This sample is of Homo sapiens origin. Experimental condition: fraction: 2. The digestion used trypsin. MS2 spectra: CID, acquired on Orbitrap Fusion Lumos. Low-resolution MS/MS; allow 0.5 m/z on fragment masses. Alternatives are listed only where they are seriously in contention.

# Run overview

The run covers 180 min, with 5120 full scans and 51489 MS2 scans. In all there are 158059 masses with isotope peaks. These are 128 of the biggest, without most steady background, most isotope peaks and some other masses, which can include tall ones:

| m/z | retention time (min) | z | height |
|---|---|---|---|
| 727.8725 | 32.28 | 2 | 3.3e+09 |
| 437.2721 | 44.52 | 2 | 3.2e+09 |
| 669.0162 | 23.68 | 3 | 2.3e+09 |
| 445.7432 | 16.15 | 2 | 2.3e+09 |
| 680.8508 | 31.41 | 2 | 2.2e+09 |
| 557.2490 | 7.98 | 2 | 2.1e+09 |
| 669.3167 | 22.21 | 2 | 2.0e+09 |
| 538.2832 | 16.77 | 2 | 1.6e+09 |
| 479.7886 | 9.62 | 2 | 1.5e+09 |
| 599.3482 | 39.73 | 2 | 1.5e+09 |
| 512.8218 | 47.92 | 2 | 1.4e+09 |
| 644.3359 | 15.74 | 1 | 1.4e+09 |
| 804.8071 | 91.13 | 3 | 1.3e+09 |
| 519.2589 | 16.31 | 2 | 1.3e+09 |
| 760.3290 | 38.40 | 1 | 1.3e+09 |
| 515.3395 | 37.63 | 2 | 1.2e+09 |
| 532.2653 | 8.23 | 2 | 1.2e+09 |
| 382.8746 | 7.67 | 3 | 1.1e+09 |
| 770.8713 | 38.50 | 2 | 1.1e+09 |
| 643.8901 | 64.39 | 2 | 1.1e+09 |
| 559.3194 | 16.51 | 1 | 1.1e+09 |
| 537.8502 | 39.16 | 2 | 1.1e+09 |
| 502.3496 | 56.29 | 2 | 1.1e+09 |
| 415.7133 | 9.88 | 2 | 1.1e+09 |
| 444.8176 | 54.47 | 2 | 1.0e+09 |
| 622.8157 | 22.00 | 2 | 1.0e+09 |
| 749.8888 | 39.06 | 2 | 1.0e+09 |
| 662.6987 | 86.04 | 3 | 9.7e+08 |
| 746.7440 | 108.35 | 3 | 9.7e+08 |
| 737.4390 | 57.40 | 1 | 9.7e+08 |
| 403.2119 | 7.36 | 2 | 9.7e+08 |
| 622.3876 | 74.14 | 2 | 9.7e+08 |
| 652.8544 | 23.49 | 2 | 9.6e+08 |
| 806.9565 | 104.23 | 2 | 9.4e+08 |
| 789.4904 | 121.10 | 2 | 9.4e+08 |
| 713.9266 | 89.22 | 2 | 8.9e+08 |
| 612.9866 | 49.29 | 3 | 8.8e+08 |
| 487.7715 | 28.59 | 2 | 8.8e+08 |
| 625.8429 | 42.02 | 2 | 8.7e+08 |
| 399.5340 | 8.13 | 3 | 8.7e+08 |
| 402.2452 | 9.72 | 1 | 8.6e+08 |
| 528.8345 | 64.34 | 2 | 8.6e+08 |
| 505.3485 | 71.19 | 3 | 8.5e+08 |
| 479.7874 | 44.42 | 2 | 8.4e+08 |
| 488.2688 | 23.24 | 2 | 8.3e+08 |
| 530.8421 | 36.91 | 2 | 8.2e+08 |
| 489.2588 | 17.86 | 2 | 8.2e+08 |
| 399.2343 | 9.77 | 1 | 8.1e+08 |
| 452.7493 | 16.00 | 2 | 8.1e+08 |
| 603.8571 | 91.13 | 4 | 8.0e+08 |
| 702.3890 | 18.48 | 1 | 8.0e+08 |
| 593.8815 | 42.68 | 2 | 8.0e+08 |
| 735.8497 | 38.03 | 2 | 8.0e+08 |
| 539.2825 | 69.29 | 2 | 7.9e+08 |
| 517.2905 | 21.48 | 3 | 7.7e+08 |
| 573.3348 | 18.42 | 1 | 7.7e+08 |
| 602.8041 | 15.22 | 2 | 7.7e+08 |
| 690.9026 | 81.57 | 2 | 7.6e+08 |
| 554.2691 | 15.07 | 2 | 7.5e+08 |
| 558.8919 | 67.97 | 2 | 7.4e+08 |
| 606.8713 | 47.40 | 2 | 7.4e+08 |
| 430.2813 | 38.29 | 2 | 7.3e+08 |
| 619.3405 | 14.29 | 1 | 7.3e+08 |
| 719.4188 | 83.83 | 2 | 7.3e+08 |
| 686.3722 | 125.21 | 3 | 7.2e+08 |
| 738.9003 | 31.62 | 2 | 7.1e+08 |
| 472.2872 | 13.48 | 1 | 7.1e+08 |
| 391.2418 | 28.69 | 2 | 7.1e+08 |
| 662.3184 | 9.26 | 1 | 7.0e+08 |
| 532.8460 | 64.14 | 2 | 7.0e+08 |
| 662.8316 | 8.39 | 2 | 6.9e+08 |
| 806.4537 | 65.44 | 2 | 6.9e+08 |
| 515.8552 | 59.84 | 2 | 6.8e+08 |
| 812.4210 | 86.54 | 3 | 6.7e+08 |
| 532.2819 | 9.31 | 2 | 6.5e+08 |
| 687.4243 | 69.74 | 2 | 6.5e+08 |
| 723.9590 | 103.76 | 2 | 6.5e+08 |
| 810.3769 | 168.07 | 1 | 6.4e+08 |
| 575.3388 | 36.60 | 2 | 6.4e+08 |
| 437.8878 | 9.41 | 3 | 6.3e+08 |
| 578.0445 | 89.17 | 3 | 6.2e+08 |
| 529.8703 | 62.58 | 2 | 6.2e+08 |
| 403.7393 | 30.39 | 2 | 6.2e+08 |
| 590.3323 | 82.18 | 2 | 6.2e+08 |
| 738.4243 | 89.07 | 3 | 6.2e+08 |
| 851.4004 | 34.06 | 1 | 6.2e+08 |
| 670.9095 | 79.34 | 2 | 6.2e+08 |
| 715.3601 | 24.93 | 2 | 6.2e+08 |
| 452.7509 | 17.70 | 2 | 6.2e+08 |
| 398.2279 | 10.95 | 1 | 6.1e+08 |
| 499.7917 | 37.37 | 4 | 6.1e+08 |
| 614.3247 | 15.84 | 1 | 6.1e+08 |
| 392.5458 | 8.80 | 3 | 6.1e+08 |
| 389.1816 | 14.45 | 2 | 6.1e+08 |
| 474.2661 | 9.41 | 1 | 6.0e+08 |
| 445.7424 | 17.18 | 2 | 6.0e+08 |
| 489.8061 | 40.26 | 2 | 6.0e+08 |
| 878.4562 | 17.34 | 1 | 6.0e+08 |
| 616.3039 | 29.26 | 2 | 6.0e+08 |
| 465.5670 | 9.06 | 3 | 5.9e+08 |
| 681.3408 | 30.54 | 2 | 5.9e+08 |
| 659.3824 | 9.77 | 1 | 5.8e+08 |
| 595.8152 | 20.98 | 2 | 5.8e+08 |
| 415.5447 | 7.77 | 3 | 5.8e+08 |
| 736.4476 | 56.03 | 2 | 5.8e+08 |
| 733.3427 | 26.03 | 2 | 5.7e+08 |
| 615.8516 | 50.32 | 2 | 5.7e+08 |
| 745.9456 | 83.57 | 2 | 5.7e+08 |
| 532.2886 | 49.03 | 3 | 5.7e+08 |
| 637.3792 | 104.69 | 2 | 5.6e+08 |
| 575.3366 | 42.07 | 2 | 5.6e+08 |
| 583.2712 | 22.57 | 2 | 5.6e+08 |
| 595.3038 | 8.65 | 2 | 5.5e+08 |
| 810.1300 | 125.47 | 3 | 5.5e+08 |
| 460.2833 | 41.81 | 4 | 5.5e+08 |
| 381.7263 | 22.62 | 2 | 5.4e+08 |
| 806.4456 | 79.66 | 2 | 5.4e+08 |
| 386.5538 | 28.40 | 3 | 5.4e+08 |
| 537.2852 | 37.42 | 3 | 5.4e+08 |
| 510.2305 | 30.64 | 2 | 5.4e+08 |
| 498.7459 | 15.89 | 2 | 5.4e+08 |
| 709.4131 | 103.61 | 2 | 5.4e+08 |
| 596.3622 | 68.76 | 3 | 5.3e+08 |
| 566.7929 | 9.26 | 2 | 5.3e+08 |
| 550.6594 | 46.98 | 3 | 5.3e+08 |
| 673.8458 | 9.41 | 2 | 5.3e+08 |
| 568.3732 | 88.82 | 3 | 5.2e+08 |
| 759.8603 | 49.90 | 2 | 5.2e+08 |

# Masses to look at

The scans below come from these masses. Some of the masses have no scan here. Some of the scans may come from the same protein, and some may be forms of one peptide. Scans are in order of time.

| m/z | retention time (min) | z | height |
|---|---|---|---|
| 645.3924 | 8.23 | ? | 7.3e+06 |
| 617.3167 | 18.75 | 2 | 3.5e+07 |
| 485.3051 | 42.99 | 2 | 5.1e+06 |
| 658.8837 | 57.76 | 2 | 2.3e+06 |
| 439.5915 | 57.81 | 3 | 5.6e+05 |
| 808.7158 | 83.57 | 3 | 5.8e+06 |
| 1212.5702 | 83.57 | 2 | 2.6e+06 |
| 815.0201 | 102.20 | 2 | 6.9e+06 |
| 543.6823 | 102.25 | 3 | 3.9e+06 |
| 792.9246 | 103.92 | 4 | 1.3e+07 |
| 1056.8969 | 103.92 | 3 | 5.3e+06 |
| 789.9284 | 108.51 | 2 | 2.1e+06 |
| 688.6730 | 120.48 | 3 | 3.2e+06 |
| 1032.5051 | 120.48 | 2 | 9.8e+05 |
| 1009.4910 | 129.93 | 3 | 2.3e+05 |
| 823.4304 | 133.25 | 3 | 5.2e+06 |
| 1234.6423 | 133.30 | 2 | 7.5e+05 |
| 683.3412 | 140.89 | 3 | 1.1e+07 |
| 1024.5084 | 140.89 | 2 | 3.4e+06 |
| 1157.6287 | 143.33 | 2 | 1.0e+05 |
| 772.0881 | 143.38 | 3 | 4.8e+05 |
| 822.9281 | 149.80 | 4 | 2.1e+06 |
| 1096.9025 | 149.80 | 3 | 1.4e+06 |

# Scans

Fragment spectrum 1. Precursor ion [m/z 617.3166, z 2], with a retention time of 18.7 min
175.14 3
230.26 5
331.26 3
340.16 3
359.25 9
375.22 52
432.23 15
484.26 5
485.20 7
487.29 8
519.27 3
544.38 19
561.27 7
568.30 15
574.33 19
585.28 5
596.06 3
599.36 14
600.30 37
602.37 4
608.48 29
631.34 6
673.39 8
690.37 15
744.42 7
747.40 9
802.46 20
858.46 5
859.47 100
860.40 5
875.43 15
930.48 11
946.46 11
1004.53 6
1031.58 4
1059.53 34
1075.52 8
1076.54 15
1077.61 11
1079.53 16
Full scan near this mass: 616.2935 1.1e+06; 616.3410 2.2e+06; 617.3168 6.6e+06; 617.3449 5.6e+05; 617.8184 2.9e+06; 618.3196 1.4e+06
Possible sequences: {"(tmt)-SDEEGQALR": 0.99}
Ion assignments:
175.14  y1 +R
359.25  y3 +AL
487.29  y4 +Q
544.38  y5 +G
673.39  y6 +E
802.46  y7 +E
432.23  b2 +(tmt)-SD
561.27  b3 +E
690.37  b4 +E
747.40  b5 +G
875.43  b6 +Q
946.46  b7 +A
1059.53  b8 +L
858.46  b6-NH3
1031.58  a8
608.48  precursor-H2O++

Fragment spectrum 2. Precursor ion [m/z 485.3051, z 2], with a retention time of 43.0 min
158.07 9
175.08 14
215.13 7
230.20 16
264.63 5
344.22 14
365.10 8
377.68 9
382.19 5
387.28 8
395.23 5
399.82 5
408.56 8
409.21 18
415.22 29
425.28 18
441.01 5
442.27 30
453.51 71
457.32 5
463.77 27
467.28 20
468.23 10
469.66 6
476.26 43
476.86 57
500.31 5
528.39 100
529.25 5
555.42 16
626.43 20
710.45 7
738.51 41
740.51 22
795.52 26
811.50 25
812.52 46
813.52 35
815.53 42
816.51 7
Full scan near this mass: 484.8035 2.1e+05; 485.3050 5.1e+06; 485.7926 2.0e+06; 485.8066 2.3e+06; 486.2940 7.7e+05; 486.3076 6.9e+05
Possible sequences: {"(tmt)-NALPIGR": 0.99}
Ion assignments:
175.08  y1 +R
442.27  y4 +PIG
555.42  y5 +L
626.43  y6 +A
344.22  b1 +(tmt)-N
415.22  b2 +A
528.39  b3 +L
738.51  b5 +PI
795.52  b6 +G
158.07  y1-NH3
215.13  y2-NH3
425.28  y4-NH3
387.28  a2
500.31  a3
710.45  a5
476.26  precursor-H2O++
529.25  b3 isotope

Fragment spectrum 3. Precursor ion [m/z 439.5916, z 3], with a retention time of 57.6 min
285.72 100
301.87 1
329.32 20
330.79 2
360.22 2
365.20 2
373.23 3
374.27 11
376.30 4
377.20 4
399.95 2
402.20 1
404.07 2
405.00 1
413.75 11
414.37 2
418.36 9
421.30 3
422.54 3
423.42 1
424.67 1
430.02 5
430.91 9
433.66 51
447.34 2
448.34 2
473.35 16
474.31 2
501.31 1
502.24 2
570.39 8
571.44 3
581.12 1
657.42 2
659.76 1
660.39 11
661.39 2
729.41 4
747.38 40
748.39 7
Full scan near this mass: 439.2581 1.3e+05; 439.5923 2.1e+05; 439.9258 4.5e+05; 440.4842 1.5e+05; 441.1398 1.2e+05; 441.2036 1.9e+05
Possible sequences: {"(tmt)-DFPASPPK(tmt)": 0.99}
Ion assignments:
376.30  y1 +K(tmt)
473.35  y2 +P
570.39  y3 +P
285.72  y3++
657.42  y4 +S
329.32  y4++
660.39  b4
330.79  b4++
747.38  b5 +S
374.27  b5++
729.41  b5-H2O
413.75  y6++ or b6-H2O++
433.66  precursor-H2O+++
571.44  y3 isotope
661.39  b4 isotope
748.39  b5 isotope

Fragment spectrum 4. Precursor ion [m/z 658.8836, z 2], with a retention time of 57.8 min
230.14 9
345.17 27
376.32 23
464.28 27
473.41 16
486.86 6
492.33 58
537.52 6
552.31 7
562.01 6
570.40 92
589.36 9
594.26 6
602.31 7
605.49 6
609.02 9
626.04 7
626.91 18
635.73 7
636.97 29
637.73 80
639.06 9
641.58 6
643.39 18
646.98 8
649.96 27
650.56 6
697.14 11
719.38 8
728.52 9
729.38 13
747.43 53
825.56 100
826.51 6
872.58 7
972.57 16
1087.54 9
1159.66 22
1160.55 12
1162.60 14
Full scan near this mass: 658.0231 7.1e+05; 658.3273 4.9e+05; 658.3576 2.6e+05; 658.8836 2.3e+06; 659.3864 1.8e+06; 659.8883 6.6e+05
Same neutral mass as scan 3, at another charge and at about the same time. Shared peaks include scan 3's b5, y1, y2 and y3.
Possible sequences: {"(tmt)-DFPASPPK(tmt)": 0.99}
Ion assignments:
376.32  y1 +K(tmt)
473.41  y2 +P
570.40  y3 +P
728.52  y5 +AS
825.56  y6 +P
972.57  y7 +F
486.86  y7++
345.17  b1 +(tmt)-D
492.33  b2 +F
589.36  b3 +P
747.43  b5 +AS
552.31  y3-H2O
729.38  b5-H2O
464.28  a2
719.38  a5
649.96  precursor-H2O++

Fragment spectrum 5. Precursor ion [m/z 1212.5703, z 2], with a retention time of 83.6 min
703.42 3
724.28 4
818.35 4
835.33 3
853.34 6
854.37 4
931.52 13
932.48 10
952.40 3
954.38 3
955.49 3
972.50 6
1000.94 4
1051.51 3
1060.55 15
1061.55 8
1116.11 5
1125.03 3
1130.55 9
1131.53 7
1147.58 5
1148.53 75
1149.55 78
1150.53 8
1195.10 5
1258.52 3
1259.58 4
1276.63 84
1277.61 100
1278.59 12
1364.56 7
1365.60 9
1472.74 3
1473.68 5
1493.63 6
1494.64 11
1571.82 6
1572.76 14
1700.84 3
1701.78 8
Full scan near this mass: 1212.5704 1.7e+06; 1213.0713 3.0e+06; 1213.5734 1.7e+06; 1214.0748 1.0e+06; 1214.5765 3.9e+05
Possible sequences: {"(tmt)-SDTVADIESEPVVESTETEGT": 0.99}
Ion assignments:
724.28  y7
853.34  y8 +E
952.40  y9 +V
1051.51  y10 +V
1148.53  y11 +P
1277.61  y12 +E
1364.56  y13 +S
1493.63  y14 +E
703.42  b5
818.35  b6 +D
931.52  b7 +I
1060.55  b8 +E
1147.58  b9 +S
1276.63  b10 +E
1472.74  b12 +PV
1571.82  b13 +V
1700.84  b14 +E
835.33  y8-H2O
1259.58  y12-H2O
1258.52  b10-H2O
1130.55  y11-H2O or b9-NH3
854.37  y8 isotope
932.48  b7 isotope
1061.55  b8 isotope
1278.59  y12 isotope

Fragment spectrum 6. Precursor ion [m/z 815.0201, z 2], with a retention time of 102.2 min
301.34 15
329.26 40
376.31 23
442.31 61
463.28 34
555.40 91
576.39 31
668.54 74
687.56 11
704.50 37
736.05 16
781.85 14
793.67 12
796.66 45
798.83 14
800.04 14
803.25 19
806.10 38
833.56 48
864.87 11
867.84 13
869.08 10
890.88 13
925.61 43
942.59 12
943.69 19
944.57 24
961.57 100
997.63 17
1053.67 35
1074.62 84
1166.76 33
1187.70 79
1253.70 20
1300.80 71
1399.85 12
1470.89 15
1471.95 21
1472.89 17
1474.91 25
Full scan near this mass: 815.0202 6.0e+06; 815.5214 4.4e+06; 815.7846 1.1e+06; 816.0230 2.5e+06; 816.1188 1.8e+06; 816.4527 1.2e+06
Possible sequences: {"(tmt)-VILIQEQLSK(tmt)": 0.99}
Ion assignments:
376.31  y1 +K(tmt)
463.28  y2 +S
576.39  y3 +L
704.50  y4 +Q
833.56  y5 +E
961.57  y6 +Q
1074.62  y7 +I
1187.70  y8 +L
1300.80  y9 +I
329.26  b1 +(tmt)-V
442.31  b2 +I
555.40  b3 +L
668.54  b4 +I
796.66  b5 +Q
925.61  b6 +E
1053.67  b7 +Q
1166.76  b8 +L
1253.70  b9 +S
944.57  y6-NH3
301.34  a1
806.10  precursor-H2O++

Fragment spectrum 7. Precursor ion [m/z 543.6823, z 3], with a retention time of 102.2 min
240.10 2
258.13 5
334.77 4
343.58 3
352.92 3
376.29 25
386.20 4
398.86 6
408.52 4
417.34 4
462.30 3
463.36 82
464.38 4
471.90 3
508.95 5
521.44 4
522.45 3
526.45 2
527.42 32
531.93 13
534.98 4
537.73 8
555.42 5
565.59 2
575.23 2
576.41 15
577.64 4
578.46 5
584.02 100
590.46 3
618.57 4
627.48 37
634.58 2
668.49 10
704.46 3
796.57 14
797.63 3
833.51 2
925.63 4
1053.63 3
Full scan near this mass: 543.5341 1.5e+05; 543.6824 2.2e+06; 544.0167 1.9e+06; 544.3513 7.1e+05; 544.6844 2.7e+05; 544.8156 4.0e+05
The same neutral mass as scan 6, at another charge and at about the same time. Recurring here: that scan's b5, b6, b7, y1, y2, y3, y4 and y5.
Possible sequences: {"(tmt)-VILIQEQLSK(tmt)": 0.99}
Ion assignments:
376.29  y1 +K(tmt)
463.36  y2 +S
576.41  y3 +L
704.46  y4 +Q
352.92  y4++
833.51  y5 +E
417.34  y5++
555.42  b3 +(tmt)-VIL
668.49  b4 +I
796.57  b5 +Q
398.86  b5++
925.63  b6 +E
1053.63  b7 +Q
584.02  b8++ +L
627.48  b9++ +S
527.42  a3 or b7++
464.38  y2 isotope
797.63  b5 isotope

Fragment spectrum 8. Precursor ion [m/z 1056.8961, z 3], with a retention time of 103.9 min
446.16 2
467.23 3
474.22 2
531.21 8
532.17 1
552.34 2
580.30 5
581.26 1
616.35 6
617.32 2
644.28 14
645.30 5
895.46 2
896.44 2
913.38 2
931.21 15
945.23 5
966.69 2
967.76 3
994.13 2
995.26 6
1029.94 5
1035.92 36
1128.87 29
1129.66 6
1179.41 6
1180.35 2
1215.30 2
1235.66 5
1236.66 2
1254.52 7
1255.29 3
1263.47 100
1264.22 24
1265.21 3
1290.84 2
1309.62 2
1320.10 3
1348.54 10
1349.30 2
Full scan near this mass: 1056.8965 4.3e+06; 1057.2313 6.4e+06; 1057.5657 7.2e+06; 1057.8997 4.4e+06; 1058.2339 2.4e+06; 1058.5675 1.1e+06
Possible sequences: {"(ac)-M(ox)FHGIPATPGIGAPGNK(tmt)PELYEEVK(tmt)": 0.90}
Ion assignments:
1235.66  y8
931.21  y12++
995.26  y14++ +GA
1128.87  y17++ +PGI
1179.41  y18++ +T
1263.47  y20++ +PA
1320.10  y21++ +I
1348.54  y22++ +G
994.13  y24+++ +FH
474.22  b3 +(ac)-M(ox)FH
531.21  b4 +G
644.28  b5 +I
913.38  b8 +PAT
967.76  b17++
895.46  b8-H2O
616.35  a5
532.17  b4 isotope
645.30  b5 isotope
1236.66  y8 isotope

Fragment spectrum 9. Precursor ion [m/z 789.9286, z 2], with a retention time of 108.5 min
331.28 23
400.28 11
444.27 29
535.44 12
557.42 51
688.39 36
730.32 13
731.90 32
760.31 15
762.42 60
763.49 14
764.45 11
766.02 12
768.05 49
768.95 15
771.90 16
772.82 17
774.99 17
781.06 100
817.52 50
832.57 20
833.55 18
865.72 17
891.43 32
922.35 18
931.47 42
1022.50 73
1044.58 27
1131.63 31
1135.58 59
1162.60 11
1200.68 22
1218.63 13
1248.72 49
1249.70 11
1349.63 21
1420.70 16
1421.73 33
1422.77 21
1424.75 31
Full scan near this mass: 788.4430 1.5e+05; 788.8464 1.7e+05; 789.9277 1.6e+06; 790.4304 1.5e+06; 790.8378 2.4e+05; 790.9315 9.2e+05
Possible sequences: {"(tmt)-TLLMENISSWR": 0.99}
Ion assignments:
535.44  y4
762.42  y6 +NI
891.43  y7 +E
1022.50  y8 +M
1135.58  y9 +L
1248.72  y10 +L
331.28  b1 +(tmt)-T
444.27  b2 +L
557.42  b3 +L
688.39  b4 +M
817.52  b5 +E
931.47  b6 +N
1044.58  b7 +I
1131.63  b8 +S
1218.63  b9 +S
1200.68  b9-H2O
781.06  precursor-H2O++
763.49  y6 isotope
1249.70  y10 isotope

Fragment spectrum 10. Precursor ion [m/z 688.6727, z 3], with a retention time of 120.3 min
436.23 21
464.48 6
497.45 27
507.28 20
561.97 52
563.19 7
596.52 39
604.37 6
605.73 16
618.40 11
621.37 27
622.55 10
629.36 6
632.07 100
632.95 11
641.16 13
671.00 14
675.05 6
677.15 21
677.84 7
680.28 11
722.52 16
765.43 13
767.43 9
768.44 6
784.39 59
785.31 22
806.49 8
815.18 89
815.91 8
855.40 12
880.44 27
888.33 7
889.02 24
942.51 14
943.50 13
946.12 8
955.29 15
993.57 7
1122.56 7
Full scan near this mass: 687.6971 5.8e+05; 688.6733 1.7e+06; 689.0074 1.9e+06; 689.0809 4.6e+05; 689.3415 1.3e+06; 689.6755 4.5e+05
Possible sequences: {"(tmt)-QM(ox)LFDLESAYNAFNR": 0.99}
Ion assignments:
436.23  y3 +FNR
507.28  y4 +A
621.37  y5 +N
784.39  y6 +Y
855.40  y7 +A
942.51  y8 +S
618.40  b3 +(tmt)-QM(ox)L
765.43  b4 +F
880.44  b5 +D
993.57  b6 +L
497.45  b6++
1122.56  b7 +E
561.97  b7++
605.73  b8++ +S
722.52  b10++ +AY
815.18  b12++ +NA
888.33  b13++ +F
604.37  y5-NH3
767.43  y6-NH3
596.52  b8-H2O++
632.07  b9-H2O++
622.55  y5 isotope
785.31  y6 isotope

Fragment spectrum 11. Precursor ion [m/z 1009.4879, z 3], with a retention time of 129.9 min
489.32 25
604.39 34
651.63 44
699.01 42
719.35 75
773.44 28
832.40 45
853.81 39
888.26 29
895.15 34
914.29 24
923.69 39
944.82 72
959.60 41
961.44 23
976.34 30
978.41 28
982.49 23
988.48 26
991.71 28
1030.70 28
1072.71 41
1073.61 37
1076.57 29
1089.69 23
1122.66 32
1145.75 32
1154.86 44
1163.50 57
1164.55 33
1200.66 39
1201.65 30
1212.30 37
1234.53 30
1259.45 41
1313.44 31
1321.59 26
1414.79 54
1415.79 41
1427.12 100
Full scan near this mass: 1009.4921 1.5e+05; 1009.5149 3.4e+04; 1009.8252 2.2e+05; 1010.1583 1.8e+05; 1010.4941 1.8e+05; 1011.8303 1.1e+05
Possible sequences: {"(tmt)-QTVSQWLQTLSGM(ox)SASDELDDSQVR": 0.99}
Ion assignments:
489.32  y4
604.39  y5 +D
719.35  y6 +D
832.40  y7 +L
961.44  y8 +E
1076.57  y9 +D
1163.50  y10 +S
1234.53  y11 +A
1321.59  y12 +S
914.29  y17++
978.41  y18++ +Q
773.44  b5
959.60  b6 +W
1072.71  b7 +L
1200.66  b8 +Q
1414.79  b10 +TL
853.81  b13++ +SGM(ox)
976.34  b16++ +SAS
1154.86  b19++ +DEL
1212.30  b20++ +D
1313.44  b22++ +DS
1427.12  b24++ +QV
923.69  b15-H2O++
1145.75  b19-H2O++
1164.55  y10 isotope
1201.65  b8 isotope
1415.79  b10 isotope

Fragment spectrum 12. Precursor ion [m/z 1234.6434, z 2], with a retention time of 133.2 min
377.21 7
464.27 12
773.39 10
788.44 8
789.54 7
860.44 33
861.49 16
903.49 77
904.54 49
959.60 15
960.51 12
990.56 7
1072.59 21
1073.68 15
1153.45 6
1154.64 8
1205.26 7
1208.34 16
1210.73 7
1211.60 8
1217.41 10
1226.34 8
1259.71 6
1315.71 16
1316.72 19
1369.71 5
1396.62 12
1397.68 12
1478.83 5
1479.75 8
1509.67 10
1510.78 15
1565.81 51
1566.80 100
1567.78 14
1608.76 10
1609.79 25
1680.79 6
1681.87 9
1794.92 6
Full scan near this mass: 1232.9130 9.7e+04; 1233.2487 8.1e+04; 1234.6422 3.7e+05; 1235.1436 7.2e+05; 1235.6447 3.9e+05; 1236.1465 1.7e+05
Possible sequences: {"(tmt)-FSPNLDSYGWLVSGGQSGLVR": 0.99}
Ion assignments:
773.39  y8
860.44  y9 +S
959.60  y10 +V
1072.59  y11 +L
1315.71  y13 +GW
1478.83  y14 +Y
1565.81  y15 +S
1680.79  y16 +D
377.21  b1 +(tmt)-F
464.27  b2 +S
788.44  b5 +PNL
903.49  b6 +D
990.56  b7 +S
1153.45  b8 +Y
1210.73  b9 +G
1396.62  b10 +W
1509.67  b11 +L
1608.76  b12 +V
1226.34  precursor-NH3++
861.49  y9 isotope
904.54  b6 isotope
1073.68  y11 isotope
1397.68  b10 isotope

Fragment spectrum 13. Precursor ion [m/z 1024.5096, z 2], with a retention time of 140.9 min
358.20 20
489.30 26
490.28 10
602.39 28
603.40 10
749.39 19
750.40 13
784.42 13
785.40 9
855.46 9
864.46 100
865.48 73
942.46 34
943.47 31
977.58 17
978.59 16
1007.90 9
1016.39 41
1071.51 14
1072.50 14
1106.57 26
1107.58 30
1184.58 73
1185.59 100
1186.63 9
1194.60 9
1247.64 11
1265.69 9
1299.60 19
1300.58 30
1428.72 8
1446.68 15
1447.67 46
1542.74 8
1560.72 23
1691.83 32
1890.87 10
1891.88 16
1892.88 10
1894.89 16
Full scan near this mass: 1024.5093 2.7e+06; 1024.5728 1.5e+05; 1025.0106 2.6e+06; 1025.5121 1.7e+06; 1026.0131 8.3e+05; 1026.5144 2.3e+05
Relative to scan 10, the neutral mass is about 15.99 Da lighter. The peaks in common include that scan's y6, y7 and y8. Moved by the same mass: scan 10's b3 to 602.39, b4 to 749.39, b5 to 864.46, b6 to 977.58, b7 to 1106.57.
Possible sequences: {"(tmt)-QMLFDLESAYNAFNR": 0.99}
Ion assignments:
784.42  y6
855.46  y7 +A
942.46  y8 +S
1071.51  y9 +E
1184.58  y10 +L
1299.60  y11 +D
1446.68  y12 +F
358.20  b1 +(tmt)-Q
489.30  b2 +M
602.39  b3 +L
749.39  b4 +F
864.46  b5 +D
977.58  b6 +L
1106.57  b7 +E
1428.72  y12-H2O
1542.74  y13-NH3
1247.64  b9-NH3
1016.39  precursor-NH3++
603.40  b3 isotope

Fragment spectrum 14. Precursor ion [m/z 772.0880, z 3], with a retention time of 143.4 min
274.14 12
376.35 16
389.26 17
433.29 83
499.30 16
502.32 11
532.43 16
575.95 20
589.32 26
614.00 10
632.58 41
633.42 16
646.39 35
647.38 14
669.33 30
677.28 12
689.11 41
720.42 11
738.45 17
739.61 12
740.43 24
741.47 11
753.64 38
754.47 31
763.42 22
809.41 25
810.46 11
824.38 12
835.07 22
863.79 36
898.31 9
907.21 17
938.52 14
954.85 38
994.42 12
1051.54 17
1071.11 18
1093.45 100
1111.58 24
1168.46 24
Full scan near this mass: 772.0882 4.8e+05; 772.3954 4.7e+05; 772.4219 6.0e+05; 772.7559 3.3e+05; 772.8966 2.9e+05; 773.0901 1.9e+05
Possible sequences: {"(tmt)-GPDGLVPGDLILEYGSLDVR": 0.99}
Ion assignments:
274.14  y2 +VR
389.26  y3 +D
502.32  y4 +L
589.32  y5 +S
646.39  y6 +G
809.41  y7 +Y
938.52  y8 +E
1051.54  y9 +L
499.30  b3 +(tmt)-GPD
669.33  b5 +GL
433.29  b7++ +VP
575.95  b10++ +GDL
632.58  b11++ +I
689.11  b12++ +L
753.64  b13++ +E
835.07  b14++ +Y
863.79  b15++ +G
907.21  b16++ +S
954.85  b17-H2O++
740.43  a6
647.38  y6 isotope
810.46  y7 isotope

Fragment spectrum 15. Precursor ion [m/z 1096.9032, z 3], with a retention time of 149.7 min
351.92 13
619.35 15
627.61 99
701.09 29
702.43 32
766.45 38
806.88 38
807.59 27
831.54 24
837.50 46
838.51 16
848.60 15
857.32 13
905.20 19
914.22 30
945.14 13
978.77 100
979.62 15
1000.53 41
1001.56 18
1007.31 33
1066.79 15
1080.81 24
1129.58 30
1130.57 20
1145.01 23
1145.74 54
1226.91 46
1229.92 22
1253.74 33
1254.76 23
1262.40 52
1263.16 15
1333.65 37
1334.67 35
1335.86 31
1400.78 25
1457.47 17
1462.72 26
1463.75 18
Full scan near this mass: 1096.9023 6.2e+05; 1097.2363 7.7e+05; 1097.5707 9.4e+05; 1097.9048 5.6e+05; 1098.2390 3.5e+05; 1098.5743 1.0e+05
Possible sequences: {"(tmt)-K(tmt)DEPPLDFPDTLEGFEYAFNEK(tmt)": 0.99}
Ion assignments:
619.35  y3 +NEK(tmt)
766.45  y4 +F
837.50  y5 +A
1000.53  y6 +Y
1129.58  y7 +E
1333.65  y9 +GF
1462.72  y10 +E
945.14  y14++
1229.92  y19++
702.43  b2 +(tmt)-K(tmt)D
351.92  b2++
831.54  b3 +E
1253.74  b7
627.61  b7++
1400.78  b8 +F
701.09  b8++
806.88  b10++ +PD
857.32  b11++ +T
914.22  b12++ +L
978.77  b13++ +E
1007.31  b14++ +G
1080.81  b15++ +F
1145.01  b16++ +E
1226.91  b17++ +Y
1262.40  b18++ +A
1457.47  b21++ +FNE
848.60  b11-H2O++
905.20  b12-H2O++
838.51  y5 isotope
1001.56  y6 isotope
1130.57  y7 isotope
1254.76  b7 isotope
1334.67  y9 isotope
1463.75  y10 isotope

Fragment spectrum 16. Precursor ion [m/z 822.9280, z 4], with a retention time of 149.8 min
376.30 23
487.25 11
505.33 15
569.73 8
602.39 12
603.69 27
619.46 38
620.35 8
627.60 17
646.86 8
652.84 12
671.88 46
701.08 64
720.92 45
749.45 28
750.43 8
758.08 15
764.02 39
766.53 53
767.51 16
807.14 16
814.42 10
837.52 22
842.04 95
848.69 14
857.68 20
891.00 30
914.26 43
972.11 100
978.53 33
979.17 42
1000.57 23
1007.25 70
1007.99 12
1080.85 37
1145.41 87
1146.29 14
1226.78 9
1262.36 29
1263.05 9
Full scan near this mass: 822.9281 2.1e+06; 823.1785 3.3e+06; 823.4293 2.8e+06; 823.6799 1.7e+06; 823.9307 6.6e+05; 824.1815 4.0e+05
Same neutral mass as scan 15, at another charge and at about the same time. Shared peaks include that scan's b15++, b16++, b17++, b18++, y3, y4, y5 and y6.
Possible sequences: {"(tmt)-K(tmt)DEPPLDFPDTLEGFEYAFNEK(tmt)": 0.99}
Ion assignments:
376.30  y1 +K(tmt)
505.33  y2 +E
619.46  y3 +N
766.53  y4 +F
837.52  y5 +A
1000.57  y6 +Y
627.60  b7++
701.08  b8++ +F
807.14  b10++ +PD
857.68  b11++ +T
914.26  b12++ +L
978.53  b13++ +E
1007.25  b14++ +G
1080.85  b15++ +F
1145.41  b16++ +E
1226.78  b17++ +Y
1262.36  b18++ +A
602.39  y3-NH3
814.42  b3-NH3
848.69  b11-H2O++
749.45  y4-NH3 or b9++
620.35  y3 isotope
767.51  y4 isotope

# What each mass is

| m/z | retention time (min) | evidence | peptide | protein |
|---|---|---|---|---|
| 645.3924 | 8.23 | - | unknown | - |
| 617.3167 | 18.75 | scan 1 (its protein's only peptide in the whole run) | (tmt)-SDEEGQALR | RAB17 (rests on one peptide) |
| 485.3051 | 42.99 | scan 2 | (tmt)-NALPIGR | POLR3B |
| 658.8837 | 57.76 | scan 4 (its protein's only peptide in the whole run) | (tmt)-DFPASPPK(tmt) | UBE2S (rests on one peptide) |
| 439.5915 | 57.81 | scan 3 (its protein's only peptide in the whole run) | (tmt)-DFPASPPK(tmt) | UBE2S (rests on one peptide) |
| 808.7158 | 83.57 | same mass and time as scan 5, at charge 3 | (tmt)-SDTVADIESEPVVESTETEGT | SCAF8 |
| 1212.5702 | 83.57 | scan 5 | (tmt)-SDTVADIESEPVVESTETEGT | SCAF8 |
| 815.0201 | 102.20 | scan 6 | (tmt)-VILIQEQLSK(tmt) | POLR3B |
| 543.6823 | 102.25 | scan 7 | (tmt)-VILIQEQLSK(tmt) | POLR3B |
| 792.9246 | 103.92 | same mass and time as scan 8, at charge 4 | (ac)-M(ox)FHGIPATPGIGAPGNK(tmt)PELYEEVK(tmt) | VPS28 |
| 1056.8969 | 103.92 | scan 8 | (ac)-M(ox)FHGIPATPGIGAPGNK(tmt)PELYEEVK(tmt) | VPS28 |
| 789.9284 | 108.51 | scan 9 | (tmt)-TLLMENISSWR | SH3BP4 |
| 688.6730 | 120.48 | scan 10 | (tmt)-QM(ox)LFDLESAYNAFNR | VPS28 |
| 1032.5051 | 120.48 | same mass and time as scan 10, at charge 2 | (tmt)-QM(ox)LFDLESAYNAFNR | VPS28 |
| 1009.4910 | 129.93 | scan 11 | (tmt)-QTVSQWLQTLSGM(ox)SASDELDDSQVR | VPS28 |
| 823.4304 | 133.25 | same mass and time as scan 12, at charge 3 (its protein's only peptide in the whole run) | (tmt)-FSPNLDSYGWLVSGGQSGLVR | GTF3C2 (rests on one peptide) |
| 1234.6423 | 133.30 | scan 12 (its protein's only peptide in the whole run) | (tmt)-FSPNLDSYGWLVSGGQSGLVR | GTF3C2 (rests on one peptide) |
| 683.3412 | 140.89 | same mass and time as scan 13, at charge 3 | (tmt)-QMLFDLESAYNAFNR | VPS28 |
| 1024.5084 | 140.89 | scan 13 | (tmt)-QMLFDLESAYNAFNR | VPS28 |
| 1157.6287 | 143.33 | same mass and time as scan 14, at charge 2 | (tmt)-GPDGLVPGDLILEYGSLDVR | DLG5 |
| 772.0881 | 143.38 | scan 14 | (tmt)-GPDGLVPGDLILEYGSLDVR | DLG5 |
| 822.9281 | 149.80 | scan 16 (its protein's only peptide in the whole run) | (tmt)-K(tmt)DEPPLDFPDTLEGFEYAFNEK(tmt) | ARB2A (rests on one peptide) |
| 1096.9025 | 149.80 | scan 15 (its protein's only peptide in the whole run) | (tmt)-K(tmt)DEPPLDFPDTLEGFEYAFNEK(tmt) | ARB2A (rests on one peptide) |

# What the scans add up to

- Scans 2, 6 and 7: 2 peptides of DNA-directed RNA polymerase III subunit RPC2 (POLR3B, Q9NW08). These scans cover residues 129-135 and 177-186 of its 1133 residues.
- Scans 8, 10, 11 and 13: 3 peptides of Vacuolar protein sorting-associated protein 28 homolog (VPS28, Q9UK41). These scans cover residues 1-25 and 178-217 of its 221 residues.